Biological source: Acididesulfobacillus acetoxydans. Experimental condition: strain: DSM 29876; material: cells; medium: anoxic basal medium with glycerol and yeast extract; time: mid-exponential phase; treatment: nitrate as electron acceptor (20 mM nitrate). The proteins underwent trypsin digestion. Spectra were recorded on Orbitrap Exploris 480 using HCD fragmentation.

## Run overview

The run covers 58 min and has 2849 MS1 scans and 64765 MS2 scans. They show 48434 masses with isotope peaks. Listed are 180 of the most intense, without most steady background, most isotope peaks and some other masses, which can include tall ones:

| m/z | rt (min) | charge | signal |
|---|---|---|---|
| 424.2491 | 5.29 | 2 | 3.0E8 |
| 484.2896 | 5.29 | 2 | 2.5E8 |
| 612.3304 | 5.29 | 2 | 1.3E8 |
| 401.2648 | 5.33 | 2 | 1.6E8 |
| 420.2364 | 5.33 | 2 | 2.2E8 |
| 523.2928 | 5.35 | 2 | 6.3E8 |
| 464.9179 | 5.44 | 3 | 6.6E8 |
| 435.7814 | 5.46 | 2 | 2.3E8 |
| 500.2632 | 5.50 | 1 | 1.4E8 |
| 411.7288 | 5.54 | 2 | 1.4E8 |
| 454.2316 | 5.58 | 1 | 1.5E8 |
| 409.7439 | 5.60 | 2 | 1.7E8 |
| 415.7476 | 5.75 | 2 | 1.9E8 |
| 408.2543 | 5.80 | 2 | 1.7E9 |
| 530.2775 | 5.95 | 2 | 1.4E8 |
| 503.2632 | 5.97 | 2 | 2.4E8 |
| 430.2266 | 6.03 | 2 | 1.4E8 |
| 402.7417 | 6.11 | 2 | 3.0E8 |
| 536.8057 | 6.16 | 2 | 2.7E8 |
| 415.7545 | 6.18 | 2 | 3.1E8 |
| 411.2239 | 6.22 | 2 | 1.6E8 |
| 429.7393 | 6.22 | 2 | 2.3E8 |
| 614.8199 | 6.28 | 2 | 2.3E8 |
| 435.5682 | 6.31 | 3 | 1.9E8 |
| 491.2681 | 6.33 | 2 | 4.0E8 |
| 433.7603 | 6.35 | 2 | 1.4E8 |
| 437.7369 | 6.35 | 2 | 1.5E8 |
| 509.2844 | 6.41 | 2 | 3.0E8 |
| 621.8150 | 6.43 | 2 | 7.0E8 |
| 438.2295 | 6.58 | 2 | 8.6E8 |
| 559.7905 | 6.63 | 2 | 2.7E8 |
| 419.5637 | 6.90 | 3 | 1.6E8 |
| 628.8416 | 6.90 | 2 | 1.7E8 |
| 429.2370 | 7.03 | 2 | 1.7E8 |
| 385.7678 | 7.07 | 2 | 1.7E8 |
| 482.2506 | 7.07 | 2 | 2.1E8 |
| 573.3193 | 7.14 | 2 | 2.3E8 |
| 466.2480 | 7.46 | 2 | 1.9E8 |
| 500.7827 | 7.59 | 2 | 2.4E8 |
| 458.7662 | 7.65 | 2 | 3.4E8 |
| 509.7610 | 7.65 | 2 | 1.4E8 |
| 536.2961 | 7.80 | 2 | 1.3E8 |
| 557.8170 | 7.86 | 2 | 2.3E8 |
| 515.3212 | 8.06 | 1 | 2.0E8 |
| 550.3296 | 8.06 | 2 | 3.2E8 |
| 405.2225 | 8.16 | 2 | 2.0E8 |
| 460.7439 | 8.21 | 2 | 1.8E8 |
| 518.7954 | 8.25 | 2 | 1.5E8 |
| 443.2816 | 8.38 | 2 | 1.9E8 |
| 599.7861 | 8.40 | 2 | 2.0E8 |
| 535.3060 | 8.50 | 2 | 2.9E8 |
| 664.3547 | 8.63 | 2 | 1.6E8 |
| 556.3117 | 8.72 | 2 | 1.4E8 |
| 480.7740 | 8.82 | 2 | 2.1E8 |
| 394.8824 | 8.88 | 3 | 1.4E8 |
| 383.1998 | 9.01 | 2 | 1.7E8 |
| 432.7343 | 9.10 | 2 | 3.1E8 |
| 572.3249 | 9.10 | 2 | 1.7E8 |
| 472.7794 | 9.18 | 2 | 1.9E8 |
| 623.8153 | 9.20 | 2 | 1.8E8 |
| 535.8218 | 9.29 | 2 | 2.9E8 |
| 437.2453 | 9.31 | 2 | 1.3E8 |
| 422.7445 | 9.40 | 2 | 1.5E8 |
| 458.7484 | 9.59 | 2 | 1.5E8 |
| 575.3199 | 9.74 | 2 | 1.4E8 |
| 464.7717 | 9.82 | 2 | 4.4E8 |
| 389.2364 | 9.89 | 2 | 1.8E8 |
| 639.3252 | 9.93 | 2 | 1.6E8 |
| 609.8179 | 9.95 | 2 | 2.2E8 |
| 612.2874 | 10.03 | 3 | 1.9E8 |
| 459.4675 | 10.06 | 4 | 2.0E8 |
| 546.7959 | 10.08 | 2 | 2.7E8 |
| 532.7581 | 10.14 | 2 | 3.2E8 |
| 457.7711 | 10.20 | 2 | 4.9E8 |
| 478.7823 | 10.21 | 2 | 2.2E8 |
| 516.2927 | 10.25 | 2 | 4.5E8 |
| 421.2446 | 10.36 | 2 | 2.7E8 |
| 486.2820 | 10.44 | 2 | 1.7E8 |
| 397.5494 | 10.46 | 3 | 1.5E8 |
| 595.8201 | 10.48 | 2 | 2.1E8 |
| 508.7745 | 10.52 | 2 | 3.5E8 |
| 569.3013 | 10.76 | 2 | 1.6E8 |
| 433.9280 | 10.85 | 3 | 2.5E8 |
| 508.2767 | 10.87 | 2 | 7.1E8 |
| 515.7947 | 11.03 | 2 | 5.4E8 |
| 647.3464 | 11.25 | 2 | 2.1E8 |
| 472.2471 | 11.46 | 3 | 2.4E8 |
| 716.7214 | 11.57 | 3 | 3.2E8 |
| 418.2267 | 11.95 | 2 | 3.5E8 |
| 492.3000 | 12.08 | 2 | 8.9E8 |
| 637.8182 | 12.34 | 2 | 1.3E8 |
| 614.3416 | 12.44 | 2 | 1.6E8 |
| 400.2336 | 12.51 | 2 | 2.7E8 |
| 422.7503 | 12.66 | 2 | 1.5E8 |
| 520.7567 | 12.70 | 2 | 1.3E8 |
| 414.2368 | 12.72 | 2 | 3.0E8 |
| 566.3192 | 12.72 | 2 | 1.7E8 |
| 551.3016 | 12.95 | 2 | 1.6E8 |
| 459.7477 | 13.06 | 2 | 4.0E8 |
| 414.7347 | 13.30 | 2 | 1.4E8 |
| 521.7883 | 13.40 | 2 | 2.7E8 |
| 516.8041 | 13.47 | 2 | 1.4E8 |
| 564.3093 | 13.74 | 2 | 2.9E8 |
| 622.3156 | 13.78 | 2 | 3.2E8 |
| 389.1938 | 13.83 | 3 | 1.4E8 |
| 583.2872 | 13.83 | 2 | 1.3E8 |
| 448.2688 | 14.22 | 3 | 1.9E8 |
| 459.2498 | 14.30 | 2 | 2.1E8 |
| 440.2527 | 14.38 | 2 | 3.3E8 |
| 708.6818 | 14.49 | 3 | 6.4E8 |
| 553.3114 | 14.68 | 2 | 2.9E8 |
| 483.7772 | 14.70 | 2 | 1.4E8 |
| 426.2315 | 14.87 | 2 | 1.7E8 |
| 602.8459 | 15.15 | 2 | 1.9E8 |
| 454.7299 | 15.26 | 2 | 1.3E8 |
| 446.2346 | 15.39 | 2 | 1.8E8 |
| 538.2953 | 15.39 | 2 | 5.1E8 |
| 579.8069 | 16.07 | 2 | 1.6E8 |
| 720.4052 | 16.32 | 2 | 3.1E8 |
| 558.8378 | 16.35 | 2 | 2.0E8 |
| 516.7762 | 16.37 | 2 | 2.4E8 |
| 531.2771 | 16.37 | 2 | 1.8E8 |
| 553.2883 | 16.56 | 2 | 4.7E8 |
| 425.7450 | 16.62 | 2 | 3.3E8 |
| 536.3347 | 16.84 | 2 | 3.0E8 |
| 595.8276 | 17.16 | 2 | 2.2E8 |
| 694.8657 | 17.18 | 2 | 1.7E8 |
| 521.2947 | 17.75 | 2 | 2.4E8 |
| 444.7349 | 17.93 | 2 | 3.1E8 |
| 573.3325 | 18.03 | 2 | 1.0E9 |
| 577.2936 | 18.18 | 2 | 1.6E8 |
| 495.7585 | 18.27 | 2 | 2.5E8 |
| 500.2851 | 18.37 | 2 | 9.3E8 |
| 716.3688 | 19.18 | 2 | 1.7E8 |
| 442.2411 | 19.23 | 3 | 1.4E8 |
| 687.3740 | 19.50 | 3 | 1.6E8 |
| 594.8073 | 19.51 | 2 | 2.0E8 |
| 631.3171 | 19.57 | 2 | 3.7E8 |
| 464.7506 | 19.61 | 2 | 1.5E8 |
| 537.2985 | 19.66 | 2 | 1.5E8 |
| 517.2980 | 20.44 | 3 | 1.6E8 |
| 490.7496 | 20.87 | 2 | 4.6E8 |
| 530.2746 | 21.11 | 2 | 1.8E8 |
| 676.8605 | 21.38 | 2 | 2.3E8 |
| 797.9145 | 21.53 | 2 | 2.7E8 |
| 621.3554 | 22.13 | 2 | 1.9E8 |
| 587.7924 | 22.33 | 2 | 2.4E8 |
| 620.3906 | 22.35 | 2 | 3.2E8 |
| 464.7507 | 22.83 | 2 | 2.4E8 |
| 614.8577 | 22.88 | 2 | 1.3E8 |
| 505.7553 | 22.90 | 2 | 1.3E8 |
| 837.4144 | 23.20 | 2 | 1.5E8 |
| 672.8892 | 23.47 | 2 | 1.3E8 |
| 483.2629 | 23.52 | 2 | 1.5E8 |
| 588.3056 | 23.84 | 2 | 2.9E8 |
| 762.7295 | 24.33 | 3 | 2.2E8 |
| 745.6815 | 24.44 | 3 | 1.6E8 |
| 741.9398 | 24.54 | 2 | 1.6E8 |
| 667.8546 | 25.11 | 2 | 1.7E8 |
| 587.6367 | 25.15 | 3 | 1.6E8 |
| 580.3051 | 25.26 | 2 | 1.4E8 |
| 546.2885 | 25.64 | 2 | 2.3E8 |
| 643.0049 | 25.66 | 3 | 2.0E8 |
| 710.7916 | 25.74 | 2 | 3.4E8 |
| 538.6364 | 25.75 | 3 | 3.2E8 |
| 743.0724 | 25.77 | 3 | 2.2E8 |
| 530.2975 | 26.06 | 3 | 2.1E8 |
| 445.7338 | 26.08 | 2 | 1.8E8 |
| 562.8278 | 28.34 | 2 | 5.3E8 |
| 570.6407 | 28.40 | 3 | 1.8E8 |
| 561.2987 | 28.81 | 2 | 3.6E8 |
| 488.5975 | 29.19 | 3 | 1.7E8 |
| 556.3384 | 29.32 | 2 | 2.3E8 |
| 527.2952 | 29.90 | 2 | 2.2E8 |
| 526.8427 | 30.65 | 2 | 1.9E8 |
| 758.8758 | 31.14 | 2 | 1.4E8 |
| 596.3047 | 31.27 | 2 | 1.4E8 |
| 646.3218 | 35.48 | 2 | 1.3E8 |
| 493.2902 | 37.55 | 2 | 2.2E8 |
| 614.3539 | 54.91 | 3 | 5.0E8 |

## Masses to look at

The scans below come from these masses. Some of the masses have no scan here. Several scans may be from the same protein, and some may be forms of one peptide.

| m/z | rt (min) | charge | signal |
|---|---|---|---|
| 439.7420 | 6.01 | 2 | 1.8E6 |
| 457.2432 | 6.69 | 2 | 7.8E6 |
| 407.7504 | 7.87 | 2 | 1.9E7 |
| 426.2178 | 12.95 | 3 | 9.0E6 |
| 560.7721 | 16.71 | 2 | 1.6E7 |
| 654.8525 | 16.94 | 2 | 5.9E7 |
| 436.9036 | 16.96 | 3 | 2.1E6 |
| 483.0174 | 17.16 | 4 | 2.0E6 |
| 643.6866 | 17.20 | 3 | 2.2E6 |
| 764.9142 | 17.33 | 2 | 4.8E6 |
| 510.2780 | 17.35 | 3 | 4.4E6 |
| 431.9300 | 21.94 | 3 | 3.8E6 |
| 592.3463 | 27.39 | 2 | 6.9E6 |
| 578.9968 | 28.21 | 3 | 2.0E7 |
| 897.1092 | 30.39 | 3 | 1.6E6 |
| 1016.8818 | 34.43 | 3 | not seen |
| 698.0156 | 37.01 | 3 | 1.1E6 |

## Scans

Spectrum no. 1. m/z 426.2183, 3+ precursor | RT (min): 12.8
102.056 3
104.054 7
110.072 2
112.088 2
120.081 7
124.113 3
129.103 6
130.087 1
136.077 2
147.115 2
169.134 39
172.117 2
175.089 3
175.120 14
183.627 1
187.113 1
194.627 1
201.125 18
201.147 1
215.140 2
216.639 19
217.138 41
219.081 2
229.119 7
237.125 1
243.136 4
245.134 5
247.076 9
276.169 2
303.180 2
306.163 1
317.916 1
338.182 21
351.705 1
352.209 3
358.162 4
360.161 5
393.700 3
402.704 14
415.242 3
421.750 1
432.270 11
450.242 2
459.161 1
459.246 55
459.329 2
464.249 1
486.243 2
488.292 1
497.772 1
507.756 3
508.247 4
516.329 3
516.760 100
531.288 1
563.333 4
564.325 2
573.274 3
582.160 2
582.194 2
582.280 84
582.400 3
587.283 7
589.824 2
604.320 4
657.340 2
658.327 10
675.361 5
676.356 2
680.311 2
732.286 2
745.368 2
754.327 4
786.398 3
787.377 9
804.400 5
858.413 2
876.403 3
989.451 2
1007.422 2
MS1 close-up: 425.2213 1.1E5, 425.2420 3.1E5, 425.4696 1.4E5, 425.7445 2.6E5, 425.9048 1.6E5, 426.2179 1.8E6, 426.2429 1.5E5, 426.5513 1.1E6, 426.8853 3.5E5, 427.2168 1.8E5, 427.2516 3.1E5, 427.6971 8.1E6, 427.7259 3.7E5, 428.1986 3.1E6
Hits:
1. IMDIEAGDTRR 99%
Protein: Ferredoxin (DEACI_1551, A0A8S0W3F2)
Ion assignments:
102.056: imm E
104.054: imm M
112.088: imm R-17
175.120: y1
201.125: int. DI-28
215.140: int. IE-28
216.639: y3^2
217.138: a2
219.081: int. MD-28
229.119: int. DI
243.136: int. IE
245.134: b2
247.076: int. MD
338.182: y6^2
358.162: int. DIE
360.161: b3
393.700: y7-18^2
402.704: y7^2
415.242: y3-17
432.270: y3
450.242: y8-18^2
459.246: y8^2
507.756: y9-18^2
508.247: y9-17^2
516.760: y9^2
573.274: y10-18^2
582.280: y10^2
604.320: y5
657.340: y6-18
658.327: y6-17
675.361: y6
787.377: y7-17
804.400: y7

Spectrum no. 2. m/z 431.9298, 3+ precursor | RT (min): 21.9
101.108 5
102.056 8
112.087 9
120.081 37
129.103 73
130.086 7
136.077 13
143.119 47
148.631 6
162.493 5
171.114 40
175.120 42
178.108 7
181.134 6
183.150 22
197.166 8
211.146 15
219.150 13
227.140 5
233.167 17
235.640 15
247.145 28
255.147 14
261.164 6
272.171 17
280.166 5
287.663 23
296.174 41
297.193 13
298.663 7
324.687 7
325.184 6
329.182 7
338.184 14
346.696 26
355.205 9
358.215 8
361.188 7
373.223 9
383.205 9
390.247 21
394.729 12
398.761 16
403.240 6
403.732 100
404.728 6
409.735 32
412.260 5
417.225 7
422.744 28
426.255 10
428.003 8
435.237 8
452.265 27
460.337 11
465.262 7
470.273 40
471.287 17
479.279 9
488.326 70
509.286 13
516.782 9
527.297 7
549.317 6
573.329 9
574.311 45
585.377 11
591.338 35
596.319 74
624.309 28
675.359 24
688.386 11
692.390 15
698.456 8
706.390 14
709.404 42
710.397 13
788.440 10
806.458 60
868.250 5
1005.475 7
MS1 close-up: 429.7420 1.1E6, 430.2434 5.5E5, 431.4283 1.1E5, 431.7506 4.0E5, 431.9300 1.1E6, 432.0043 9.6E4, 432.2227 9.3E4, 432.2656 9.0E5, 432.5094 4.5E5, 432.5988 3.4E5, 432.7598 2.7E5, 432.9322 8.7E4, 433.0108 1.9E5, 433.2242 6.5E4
Hits: unknown

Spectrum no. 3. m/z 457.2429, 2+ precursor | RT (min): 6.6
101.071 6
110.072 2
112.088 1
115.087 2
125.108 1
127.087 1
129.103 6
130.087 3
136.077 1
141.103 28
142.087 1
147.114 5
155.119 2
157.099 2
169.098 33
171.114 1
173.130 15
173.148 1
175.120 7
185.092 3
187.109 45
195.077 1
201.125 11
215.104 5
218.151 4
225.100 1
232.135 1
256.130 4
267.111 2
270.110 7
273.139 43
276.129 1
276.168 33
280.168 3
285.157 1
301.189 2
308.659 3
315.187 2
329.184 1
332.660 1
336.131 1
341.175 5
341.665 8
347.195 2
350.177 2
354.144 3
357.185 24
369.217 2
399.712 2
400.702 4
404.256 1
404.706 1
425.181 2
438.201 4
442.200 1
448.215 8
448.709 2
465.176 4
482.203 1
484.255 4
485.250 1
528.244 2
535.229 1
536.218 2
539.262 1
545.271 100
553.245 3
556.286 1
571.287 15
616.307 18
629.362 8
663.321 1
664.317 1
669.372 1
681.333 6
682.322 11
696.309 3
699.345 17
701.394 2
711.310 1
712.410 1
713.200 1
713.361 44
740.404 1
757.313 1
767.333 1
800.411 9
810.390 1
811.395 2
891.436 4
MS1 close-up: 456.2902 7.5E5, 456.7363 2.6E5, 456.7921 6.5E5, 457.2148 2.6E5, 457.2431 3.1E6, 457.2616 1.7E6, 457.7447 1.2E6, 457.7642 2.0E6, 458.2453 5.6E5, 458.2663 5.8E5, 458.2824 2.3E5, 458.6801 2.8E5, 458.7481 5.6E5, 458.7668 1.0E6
Hits:
1. LSPAPGDTR 99%
Protein: Ferredoxin (DEACI_1551, A0A8S0W3F2)
Ion assignments:
112.088: imm R-17
141.103: int. PA-28
157.099: int. SP-28
169.098: int. PA
173.130: a2
175.120: y1
185.092: int. SP
201.125: b2
256.130: int. SPA
270.110: int. PGD
273.139: y5^2
276.168: y2
280.168: b3-18
308.659: y6^2
357.185: y7^2
369.217: b4
400.702: y8^2
438.201: int. PAPGD
448.215: y4
528.244: y5-17
545.271: y5
616.307: y6
713.361: y7

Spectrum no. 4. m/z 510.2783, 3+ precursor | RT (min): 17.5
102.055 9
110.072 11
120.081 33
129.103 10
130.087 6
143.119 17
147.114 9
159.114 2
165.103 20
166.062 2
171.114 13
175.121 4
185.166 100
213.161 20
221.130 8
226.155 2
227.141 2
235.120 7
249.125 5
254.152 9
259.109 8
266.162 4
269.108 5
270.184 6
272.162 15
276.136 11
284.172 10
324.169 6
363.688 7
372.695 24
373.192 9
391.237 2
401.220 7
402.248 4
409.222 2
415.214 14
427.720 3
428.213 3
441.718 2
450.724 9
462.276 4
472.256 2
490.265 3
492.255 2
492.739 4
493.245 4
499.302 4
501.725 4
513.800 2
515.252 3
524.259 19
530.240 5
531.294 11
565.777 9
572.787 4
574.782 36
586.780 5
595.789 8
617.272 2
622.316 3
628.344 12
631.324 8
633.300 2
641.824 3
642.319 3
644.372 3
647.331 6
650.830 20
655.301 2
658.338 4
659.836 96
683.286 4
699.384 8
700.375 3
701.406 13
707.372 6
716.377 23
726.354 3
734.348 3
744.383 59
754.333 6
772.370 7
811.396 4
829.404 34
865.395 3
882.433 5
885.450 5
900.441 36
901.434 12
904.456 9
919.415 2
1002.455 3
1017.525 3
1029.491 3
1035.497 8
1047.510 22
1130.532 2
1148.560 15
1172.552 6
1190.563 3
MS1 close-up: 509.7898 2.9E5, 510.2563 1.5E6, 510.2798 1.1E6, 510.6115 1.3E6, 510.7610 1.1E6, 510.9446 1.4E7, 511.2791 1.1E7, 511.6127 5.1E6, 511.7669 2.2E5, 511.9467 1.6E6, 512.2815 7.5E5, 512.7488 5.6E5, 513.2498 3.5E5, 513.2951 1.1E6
Hits:
1. IRSAAEAEGLENLR 90%
Protein: Ferredoxin (DEACI_1551, A0A8S0W3F2)
Ion assignments:
102.055: imm E
175.121: y1
402.248: y3
499.302: b5
531.294: y4
628.344: b6
644.372: y5
699.384: b7
701.406: y6
811.396: b8-17
885.450: b9
Probable co-eluting peptide: VIGLTFAGNKDMHK, 3+, precursor 510.95. Ions: y1 147.114, b2 213.161, b3 270.184, y2 284.172, y3 415.214, y4 530.240, y5 658.338, y7 829.404, y8 900.441, y9 1047.510, y10 1148.560

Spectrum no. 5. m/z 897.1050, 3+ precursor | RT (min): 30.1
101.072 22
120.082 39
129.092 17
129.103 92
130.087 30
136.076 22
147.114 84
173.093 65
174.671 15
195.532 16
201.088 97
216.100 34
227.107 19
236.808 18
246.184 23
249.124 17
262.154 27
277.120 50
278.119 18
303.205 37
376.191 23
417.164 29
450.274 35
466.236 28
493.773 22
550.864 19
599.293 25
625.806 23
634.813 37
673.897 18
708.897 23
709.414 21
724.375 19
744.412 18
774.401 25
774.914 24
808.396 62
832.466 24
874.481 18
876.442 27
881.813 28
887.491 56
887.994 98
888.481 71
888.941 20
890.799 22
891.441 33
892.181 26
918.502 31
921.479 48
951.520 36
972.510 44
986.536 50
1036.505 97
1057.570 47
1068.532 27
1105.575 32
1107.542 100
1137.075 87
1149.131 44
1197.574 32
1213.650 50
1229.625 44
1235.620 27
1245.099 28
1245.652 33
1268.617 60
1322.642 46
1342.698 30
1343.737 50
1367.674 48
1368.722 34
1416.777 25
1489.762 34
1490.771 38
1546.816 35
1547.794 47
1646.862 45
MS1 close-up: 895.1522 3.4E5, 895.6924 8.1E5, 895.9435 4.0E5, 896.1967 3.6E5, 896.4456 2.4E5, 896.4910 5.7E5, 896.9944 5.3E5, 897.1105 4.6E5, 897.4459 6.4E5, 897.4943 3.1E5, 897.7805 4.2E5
Hits:
1. AETDPALDRDIAVSQADIDNLM[Oxidation]ATK 90%
Protein: Ferredoxin (DEACI_1551, A0A8S0W3F2)
Ion assignments:
101.072: imm Q
129.103: y1-18
130.087: y1-17
147.114: y1
173.093: a2
201.088: b2
417.164: b4
466.236: y4
599.293: b11^2
625.806: b12-18^2
634.813: b12^2
808.396: y7
891.441: p-17^3
921.479: y8
972.510: y9-64
1036.505: y9
1107.542: y10
1137.075: y21^2
1197.574: b11
1268.617: b12
1322.642: y12
1367.674: b13
Probable co-eluting peptide: EFVATAVRPEEIFGVK, 2+, precursor 896.49. Ions: y2 246.184, b2 277.120, y3 303.205, b3 376.191, y4 450.274, b8 874.481, y8 918.502, b11 1229.625

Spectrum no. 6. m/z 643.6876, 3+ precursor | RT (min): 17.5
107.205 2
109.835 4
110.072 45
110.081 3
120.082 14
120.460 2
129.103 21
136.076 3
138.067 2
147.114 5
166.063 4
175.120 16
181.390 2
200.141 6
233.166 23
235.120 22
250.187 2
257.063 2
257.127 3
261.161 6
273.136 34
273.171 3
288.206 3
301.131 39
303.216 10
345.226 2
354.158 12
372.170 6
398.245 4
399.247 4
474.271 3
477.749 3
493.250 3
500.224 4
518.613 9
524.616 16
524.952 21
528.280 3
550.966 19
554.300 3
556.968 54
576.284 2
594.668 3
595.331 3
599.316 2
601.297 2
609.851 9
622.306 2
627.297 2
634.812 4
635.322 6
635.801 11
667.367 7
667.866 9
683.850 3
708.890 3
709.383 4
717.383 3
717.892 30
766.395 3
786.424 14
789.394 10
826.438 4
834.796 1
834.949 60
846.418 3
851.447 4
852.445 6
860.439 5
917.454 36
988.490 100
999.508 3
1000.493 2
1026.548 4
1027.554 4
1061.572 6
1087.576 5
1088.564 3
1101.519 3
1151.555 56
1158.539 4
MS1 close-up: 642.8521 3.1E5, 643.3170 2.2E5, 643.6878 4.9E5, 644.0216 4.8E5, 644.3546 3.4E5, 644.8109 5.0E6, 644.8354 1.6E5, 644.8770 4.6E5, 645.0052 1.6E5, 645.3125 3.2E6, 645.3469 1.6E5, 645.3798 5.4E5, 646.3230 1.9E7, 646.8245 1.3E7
Hits:
1. FLPHTDLARYPSVEKR 90%
Protein: Ferredoxin (DEACI_1551, A0A8S0W3F2)
Ion assignments:
110.072: imm H
120.082: imm F
136.076: imm Y
175.120: y1
233.166: a2
261.161: b2
303.216: y2
524.616: y13^3
524.952: y13^3 isotope
556.968: y14^3
594.668: y15^3
609.851: y10^2
635.322: int. PHTDLA
667.367: y11^2
667.866: y11^2 isotope
708.890: y12-18^2
709.383: y12-17^2
717.892: y12^2
786.424: y13^2
826.438: y14-17^2
834.949: y14^2

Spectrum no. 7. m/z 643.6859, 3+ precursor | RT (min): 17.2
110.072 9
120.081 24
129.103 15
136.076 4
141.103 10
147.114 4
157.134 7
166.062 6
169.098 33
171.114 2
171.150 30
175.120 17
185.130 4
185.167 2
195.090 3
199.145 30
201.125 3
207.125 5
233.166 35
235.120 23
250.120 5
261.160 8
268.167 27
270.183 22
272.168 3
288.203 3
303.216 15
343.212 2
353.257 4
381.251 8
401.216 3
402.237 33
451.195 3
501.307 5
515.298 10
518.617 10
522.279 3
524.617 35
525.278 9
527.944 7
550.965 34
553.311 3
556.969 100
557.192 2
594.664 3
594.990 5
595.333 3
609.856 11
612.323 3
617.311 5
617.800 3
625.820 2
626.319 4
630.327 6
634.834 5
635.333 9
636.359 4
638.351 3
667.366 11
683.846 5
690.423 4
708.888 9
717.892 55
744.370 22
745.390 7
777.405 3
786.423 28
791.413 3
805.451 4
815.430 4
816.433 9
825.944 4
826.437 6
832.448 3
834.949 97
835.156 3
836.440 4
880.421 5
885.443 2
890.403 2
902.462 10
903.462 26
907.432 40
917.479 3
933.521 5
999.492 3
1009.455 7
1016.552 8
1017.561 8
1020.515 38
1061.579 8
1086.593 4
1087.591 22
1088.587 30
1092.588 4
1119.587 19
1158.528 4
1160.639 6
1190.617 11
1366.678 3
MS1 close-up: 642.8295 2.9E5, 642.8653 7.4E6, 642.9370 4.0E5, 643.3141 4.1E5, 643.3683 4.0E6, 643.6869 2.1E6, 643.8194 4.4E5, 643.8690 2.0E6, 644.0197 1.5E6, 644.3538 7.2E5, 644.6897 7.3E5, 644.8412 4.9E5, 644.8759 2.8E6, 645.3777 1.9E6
The same precursor as scan 6 and at about the same time. Shared peaks include scan 6's y10^2, y11^2, y12^2, y13^2, y13^3, y14^2, y14^3 and y15^3.
Hits:
1. FLPHTDLARYPSVEKR 99%
Protein: Ferredoxin (DEACI_1551, A0A8S0W3F2)
Ion assignments:
110.072: imm H
120.081: imm F
136.076: imm Y
175.120: y1
233.166: a2
261.160: b2
303.216: y2
451.195: int. PHTD
524.617: y13^3
553.311: y9^2
556.969: y14^3
594.664: y15^3
609.856: y10^2
667.366: y11^2
708.888: y12-18^2
717.892: y12^2
786.423: y13^2
825.944: y14-18^2
826.437: y14-17^2
834.949: y14^2
1017.561: y8-17
1088.587: y9-17
Probable co-eluting peptide: VVALSANEVPSAK, 2+, precursor 642.87. Ions: y1 147.114, b2 199.145, b3 270.183, y4 402.237, y5 501.307, y8 815.430, y9 902.462, y11 1086.593

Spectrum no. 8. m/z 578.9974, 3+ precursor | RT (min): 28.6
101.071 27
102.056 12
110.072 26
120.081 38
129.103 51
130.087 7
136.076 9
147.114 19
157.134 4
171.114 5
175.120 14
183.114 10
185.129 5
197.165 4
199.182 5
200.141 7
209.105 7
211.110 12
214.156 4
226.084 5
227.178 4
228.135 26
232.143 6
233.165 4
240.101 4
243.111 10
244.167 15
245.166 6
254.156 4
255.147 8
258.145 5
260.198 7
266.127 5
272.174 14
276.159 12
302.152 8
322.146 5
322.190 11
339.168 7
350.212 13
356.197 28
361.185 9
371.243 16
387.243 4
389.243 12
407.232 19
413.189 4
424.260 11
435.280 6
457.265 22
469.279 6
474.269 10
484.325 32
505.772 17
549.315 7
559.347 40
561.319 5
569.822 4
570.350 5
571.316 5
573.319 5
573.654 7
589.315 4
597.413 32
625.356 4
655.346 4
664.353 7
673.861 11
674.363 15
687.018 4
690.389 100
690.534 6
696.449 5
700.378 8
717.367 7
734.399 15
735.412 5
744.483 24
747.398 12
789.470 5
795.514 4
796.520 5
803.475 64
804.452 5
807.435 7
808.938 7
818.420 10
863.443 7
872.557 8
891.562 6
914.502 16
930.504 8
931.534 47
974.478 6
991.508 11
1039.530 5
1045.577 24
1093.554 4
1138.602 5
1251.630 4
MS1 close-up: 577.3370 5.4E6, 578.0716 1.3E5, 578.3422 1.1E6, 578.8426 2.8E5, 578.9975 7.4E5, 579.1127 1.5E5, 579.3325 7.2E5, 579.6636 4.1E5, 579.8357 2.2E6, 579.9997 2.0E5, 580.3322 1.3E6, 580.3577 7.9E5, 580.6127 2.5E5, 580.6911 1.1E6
Hits:
1. AHLLNGQEQFLLVPR 99%
Protein: Ferredoxin (DEACI_1551, A0A8S0W3F2)
Ion assignments:
101.071: imm Q
102.056: imm E
110.072: imm H
120.081: imm F
175.120: y1
209.105: b2
255.147: y2-17
272.174: y2
322.190: b3
371.243: y3
435.280: b4
484.325: y4
549.315: b5
573.319: p-17^3
573.654: p-17^3 isotope
589.315: b6-17
597.413: y5
674.363: b12-17^2
717.367: b7-17
734.399: b7
744.483: y6
863.443: b8
974.478: b9-17
991.508: b9

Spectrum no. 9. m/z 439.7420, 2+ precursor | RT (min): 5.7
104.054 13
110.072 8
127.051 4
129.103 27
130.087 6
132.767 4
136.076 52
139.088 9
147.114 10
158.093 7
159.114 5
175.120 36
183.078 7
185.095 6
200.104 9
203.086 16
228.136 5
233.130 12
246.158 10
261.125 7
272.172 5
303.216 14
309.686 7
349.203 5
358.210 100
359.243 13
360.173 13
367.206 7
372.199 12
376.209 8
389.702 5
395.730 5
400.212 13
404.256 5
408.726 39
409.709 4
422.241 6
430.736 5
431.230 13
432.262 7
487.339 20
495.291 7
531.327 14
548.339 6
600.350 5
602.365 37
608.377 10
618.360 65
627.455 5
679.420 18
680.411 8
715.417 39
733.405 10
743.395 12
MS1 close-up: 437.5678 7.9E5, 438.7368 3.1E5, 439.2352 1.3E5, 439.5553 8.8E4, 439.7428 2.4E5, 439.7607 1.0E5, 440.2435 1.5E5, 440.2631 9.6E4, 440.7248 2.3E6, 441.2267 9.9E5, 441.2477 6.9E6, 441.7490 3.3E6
Hits:
1. YPSVEKR 99%
Protein: Ferredoxin (DEACI_1551, A0A8S0W3F2)
Ion assignments:
136.076: imm Y
158.093: y1-17
175.120: y1
185.095: int. PS
233.130: a2
261.125: b2
303.216: y2
309.686: y5^2
349.203: y6-18^2
358.210: y6^2
430.736: p-18^2
431.230: p-17^2
432.262: y3
531.327: y4
600.350: y5-18
618.360: y5
715.417: y6
Probable co-eluting peptide: M[Oxidation]MDKIAR, 2+, precursor 440.72. Ions: y2 246.158, y3 359.243, y4 487.339, y5 602.365, y6 733.405

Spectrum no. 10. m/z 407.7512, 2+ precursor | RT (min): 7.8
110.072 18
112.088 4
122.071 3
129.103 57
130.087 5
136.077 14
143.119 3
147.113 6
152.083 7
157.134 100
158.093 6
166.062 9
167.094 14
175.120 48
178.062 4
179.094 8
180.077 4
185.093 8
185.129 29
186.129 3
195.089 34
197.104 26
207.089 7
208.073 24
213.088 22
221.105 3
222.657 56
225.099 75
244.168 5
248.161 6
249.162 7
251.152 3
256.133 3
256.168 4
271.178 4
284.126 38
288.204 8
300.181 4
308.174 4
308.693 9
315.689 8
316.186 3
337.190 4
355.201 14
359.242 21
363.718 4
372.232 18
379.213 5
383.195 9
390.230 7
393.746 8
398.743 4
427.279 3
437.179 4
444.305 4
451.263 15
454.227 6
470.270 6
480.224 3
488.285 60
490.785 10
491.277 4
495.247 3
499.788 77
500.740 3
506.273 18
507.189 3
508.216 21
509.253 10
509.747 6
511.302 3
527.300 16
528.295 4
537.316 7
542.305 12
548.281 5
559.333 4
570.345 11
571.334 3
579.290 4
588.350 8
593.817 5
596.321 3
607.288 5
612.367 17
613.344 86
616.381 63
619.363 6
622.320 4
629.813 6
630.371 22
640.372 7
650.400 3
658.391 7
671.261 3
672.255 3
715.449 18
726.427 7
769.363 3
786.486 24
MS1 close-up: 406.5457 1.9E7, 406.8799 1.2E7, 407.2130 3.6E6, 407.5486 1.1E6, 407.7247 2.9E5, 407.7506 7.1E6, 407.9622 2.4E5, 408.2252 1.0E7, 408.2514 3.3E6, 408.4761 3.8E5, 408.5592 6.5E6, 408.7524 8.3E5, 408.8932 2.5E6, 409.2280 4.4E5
Hits:
1. AIADRIR 75%
2. ALADRLR 20%
Protein: Ferredoxin (DEACI_1551, A0A8S0W3F2)
Ion assignments (top candidate):
112.088: imm R-17
157.134: a2
158.093: y1-17
175.120: y1
185.129: b2
256.168: b3
271.178: y2-17
288.204: y2
315.689: y5^2
363.718: y6-17^2
372.232: y6^2
398.743: p-18^2
427.279: y3-17
444.305: y3
527.300: b5
542.305: y4-17
559.333: y4
613.344: y5-17
630.371: y5
726.427: y6-17
Probable co-eluting peptide: SHPDAVKEALR, 3+, precursor 408.22. Ions: b2 225.099, y3 359.242, b4 437.179, y4 488.285, b5 508.216, b6 607.288, y5 616.381, y6 715.449, y7 786.486

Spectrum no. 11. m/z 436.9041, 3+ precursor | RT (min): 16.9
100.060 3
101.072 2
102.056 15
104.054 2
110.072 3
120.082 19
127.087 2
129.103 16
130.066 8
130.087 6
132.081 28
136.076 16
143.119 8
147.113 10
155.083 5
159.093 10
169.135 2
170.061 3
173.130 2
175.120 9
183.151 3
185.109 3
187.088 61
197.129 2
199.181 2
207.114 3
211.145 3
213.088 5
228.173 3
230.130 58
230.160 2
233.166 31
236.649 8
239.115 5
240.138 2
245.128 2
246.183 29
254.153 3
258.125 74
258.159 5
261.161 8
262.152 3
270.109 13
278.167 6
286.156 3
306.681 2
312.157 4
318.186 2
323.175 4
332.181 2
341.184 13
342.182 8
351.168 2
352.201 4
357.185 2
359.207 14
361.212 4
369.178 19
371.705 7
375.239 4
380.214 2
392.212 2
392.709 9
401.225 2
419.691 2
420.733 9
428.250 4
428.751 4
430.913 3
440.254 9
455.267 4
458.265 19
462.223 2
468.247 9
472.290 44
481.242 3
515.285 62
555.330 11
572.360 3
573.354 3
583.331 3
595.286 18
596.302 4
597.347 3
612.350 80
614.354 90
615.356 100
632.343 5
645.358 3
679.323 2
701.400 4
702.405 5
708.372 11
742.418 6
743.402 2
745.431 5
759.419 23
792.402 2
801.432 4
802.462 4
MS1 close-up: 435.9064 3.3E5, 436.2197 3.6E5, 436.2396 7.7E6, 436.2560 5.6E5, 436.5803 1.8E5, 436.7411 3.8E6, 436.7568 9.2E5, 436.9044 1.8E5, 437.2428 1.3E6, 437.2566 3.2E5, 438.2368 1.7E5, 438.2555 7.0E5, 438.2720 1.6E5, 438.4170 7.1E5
Hits:
1. THLENLEPLSR 90%
Protein: Ferredoxin (DEACI_1551, A0A8S0W3F2)
Ion assignments:
102.056: imm E
110.072: imm H
175.120: y1
236.649: y4^2
239.115: b2
245.128: y2-17
262.152: y2
352.201: b3
375.239: y3
455.267: y4-17
472.290: y4
481.242: b4
595.286: b5
708.372: b6
Probable co-eluting peptide: AWVGPDVK, 2+, precursor 436.24. Ions: y1 147.113, y2 246.183, b2 258.125, y3 361.212, y4 458.265, y5 515.285, y6 614.354

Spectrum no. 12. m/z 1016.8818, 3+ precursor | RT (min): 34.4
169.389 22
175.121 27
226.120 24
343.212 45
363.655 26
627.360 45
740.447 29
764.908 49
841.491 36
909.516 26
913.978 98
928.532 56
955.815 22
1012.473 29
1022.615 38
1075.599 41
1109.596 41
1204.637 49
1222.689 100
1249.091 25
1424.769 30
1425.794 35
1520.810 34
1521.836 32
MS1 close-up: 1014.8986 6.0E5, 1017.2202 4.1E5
Hits:
1. AEPGAIDRVSILPGGSPQVEFSTIGNIPAR 90%
Protein: Ferredoxin (DEACI_1551, A0A8S0W3F2)
Ion assignments:
175.121: y1
226.120: int. PQ
343.212: y3
627.360: y6
740.447: y7
764.908: y14^2
841.491: y8
913.978: y18^2
928.532: y9
1075.599: y10
1109.596: b11
1204.637: y11
1222.689: b12
1424.769: y28^2
1520.810: b16

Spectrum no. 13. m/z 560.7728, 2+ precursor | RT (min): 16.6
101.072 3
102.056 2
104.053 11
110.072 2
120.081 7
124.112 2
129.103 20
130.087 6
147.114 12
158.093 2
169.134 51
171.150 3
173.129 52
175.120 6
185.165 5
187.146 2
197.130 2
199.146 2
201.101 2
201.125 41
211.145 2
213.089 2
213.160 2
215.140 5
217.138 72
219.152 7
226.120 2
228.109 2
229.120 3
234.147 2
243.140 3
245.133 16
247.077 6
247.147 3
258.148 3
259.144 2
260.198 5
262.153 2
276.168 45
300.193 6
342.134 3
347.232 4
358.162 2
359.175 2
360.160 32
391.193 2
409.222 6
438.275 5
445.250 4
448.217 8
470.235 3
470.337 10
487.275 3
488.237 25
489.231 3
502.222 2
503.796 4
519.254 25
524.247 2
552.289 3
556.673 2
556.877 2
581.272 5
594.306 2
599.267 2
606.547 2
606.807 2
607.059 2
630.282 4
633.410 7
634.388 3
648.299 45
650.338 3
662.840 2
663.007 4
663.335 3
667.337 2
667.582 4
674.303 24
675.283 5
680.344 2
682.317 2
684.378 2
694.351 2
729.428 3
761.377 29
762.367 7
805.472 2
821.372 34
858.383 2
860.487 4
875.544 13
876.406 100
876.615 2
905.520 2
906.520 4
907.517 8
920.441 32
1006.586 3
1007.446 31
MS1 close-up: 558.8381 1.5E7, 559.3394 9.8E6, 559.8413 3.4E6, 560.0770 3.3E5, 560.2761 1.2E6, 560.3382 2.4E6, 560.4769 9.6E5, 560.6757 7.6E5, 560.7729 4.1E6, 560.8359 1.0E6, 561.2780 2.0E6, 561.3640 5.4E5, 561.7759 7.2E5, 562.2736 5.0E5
Relative to scan 1, this peptide measures about 156.10 Da lighter. The peaks in common include that scan's b2, b3 and y1. Shifted by that mass: scan 1's y3 to 276.168 (y2 here), y5 to 448.217 (y4 here), y6 to 519.254 (y5 here), y7 to 648.299 (y6 here).
Hits:
1. IMDIEAGDTR 99%
Protein: Ferredoxin (DEACI_1551, A0A8S0W3F2)
Ion assignments:
102.056: imm E
104.053: imm M
158.093: y1-17
175.120: y1
201.125: int. DI-28
217.138: a2
229.120: int. DI
245.133: b2
247.077: int. MD
259.144: y2-17
276.168: y2
358.162: int. DIE
360.160: b3
391.193: y3
448.217: y4
502.222: y5-17
519.254: y5
630.282: y6-18
648.299: y6
761.377: y7
876.406: y8
1007.446: y9
Probable co-eluting peptide: LMNKYPLIK, 2+, precursor 560.34. Ions: y1 147.114, y2 260.198, b3 359.175, y4 470.337, b4 487.275, b5 650.338, y7 875.544, y8 1006.586

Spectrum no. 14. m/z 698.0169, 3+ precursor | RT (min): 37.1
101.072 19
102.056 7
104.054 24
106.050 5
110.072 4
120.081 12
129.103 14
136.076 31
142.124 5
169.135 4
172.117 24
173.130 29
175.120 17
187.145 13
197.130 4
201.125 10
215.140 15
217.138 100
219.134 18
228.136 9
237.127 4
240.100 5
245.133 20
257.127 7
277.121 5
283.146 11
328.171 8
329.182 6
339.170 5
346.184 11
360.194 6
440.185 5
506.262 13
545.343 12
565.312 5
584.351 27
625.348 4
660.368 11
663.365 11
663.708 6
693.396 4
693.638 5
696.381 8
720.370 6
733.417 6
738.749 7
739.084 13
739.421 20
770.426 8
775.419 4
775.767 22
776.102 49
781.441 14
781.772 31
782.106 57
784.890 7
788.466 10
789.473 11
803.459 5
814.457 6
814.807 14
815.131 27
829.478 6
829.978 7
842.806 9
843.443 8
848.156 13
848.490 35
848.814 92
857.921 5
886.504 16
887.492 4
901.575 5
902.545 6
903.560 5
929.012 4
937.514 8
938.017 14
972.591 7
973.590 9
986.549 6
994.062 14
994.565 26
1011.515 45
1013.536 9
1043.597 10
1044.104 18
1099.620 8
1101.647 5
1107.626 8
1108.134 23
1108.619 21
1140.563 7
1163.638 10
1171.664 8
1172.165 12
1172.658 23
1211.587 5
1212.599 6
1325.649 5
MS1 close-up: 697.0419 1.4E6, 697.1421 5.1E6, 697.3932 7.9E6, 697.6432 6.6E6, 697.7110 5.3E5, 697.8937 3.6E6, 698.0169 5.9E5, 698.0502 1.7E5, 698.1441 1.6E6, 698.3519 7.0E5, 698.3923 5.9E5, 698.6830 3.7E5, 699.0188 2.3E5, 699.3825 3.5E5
Hits:
1. LTYFELNAEPAFMDKFR 90%
Protein: Ferredoxin (DEACI_1551, A0A8S0W3F2)
Ion assignments:
102.056: imm E
104.054: imm M
120.081: imm F
136.076: imm Y
175.120: y1
187.145: a2
197.130: b2-18
215.140: b2
360.194: b3-18
506.262: y8^2
565.312: y4
857.921: y14^2
1011.515: y8
1140.563: y9
1211.587: y10
1212.599: y10 isotope
1325.649: y11
Probable co-eluting peptide: MITVQQVITDRDTLAQALKDKIER, 4+, precursor 697.14. Ions: b2 245.133, b3 346.184, y4 545.343, y5 660.368, y6 788.466, y8 972.591

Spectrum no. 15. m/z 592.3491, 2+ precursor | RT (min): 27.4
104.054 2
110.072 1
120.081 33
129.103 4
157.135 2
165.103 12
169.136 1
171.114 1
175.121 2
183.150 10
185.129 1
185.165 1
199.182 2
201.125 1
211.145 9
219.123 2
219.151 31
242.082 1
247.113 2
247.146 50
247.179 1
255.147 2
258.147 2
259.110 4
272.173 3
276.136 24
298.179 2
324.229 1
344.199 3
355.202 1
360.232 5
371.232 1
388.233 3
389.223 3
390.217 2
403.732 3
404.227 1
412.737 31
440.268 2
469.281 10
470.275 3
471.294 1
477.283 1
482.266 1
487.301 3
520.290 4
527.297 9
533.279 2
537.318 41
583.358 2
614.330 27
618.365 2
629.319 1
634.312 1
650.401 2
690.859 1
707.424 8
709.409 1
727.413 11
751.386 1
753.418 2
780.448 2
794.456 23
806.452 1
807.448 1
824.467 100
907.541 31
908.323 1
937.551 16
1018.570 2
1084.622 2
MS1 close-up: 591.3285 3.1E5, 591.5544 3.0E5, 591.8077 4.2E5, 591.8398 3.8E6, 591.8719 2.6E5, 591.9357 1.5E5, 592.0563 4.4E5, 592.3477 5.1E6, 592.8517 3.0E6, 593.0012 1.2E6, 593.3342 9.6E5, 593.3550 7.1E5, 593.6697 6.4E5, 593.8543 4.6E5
Hits:
1. VFLPLSGPTPR 99%
Protein: Ferredoxin (DEACI_1551, A0A8S0W3F2)
Ion assignments:
120.081: imm F
175.121: y1
183.150: int. LP-28
201.125: int. LS
211.145: int. LP
219.151: a2
247.146: b2
255.147: y2-17
258.147: int. LSG
272.173: y2
298.179: int. PLS
324.229: int. LPL
355.202: y7-18^2
360.232: b3
403.732: y8-18^2
404.227: y8-17^2
412.737: y8^2
469.281: y9^2
470.275: y4
527.297: y5
614.330: y6
709.409: y7-18
727.413: y7
806.452: y8-18
807.448: y8-17
824.467: y8
937.551: y9
1084.622: y10
Probable co-eluting peptide: FQLSGIPPAPR, 2+, precursor 591.84. Ions: b2 276.136, b3 389.223, b5 533.279, y5 537.318, y6 650.401, y7 707.424, y8 794.456, y9 907.541

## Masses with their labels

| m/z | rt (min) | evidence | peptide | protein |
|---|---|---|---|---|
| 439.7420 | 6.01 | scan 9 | YPSVEKR | Ferredoxin (A0A8S0W3F2) |
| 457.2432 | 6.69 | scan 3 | LSPAPGDTR | Ferredoxin (A0A8S0W3F2) |
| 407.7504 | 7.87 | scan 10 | AIADRIR (I or L uncertain) | Ferredoxin (A0A8S0W3F2) |
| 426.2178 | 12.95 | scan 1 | IMDIEAGDTRR | Ferredoxin (A0A8S0W3F2) |
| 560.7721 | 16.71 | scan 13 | IMDIEAGDTR | Ferredoxin (A0A8S0W3F2) |
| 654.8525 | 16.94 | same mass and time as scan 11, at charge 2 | THLENLEPLSR | Ferredoxin (A0A8S0W3F2) |
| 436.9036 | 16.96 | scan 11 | THLENLEPLSR | Ferredoxin (A0A8S0W3F2) |
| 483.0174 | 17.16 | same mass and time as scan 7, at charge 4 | FLPHTDLARYPSVEKR | Ferredoxin (A0A8S0W3F2) |
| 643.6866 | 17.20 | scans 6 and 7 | FLPHTDLARYPSVEKR | Ferredoxin (A0A8S0W3F2) |
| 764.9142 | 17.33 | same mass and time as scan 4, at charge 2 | IRSAAEAEGLENLR | Ferredoxin (A0A8S0W3F2) |
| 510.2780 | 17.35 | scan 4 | IRSAAEAEGLENLR | Ferredoxin (A0A8S0W3F2) |
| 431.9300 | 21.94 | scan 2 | unassigned | - |
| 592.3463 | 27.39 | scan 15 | VFLPLSGPTPR | Ferredoxin (A0A8S0W3F2) |
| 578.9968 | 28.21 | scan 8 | AHLLNGQEQFLLVPR | Ferredoxin (A0A8S0W3F2) |
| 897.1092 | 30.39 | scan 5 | AETDPALDRDIAVSQADIDNLM[Oxidation]ATK | Ferredoxin (A0A8S0W3F2) |
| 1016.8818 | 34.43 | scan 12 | AEPGAIDRVSILPGGSPQVEFSTIGNIPAR | Ferredoxin (A0A8S0W3F2) |
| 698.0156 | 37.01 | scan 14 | LTYFELNAEPAFMDKFR | Ferredoxin (A0A8S0W3F2) |

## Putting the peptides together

- Scans 1, 3, 4, 5, 6, 7, 8, 9, 10, 11, 12, 13, 14 and 15: 13 peptides of Ferredoxin (DEACI_1551, A0A8S0W3F2). These scans cover residues 17-27, 29-39, 43-49, 95-105, 152-165, 179-187, 313-342, 366-405, 489-505 and 509-524 of its 533 residues.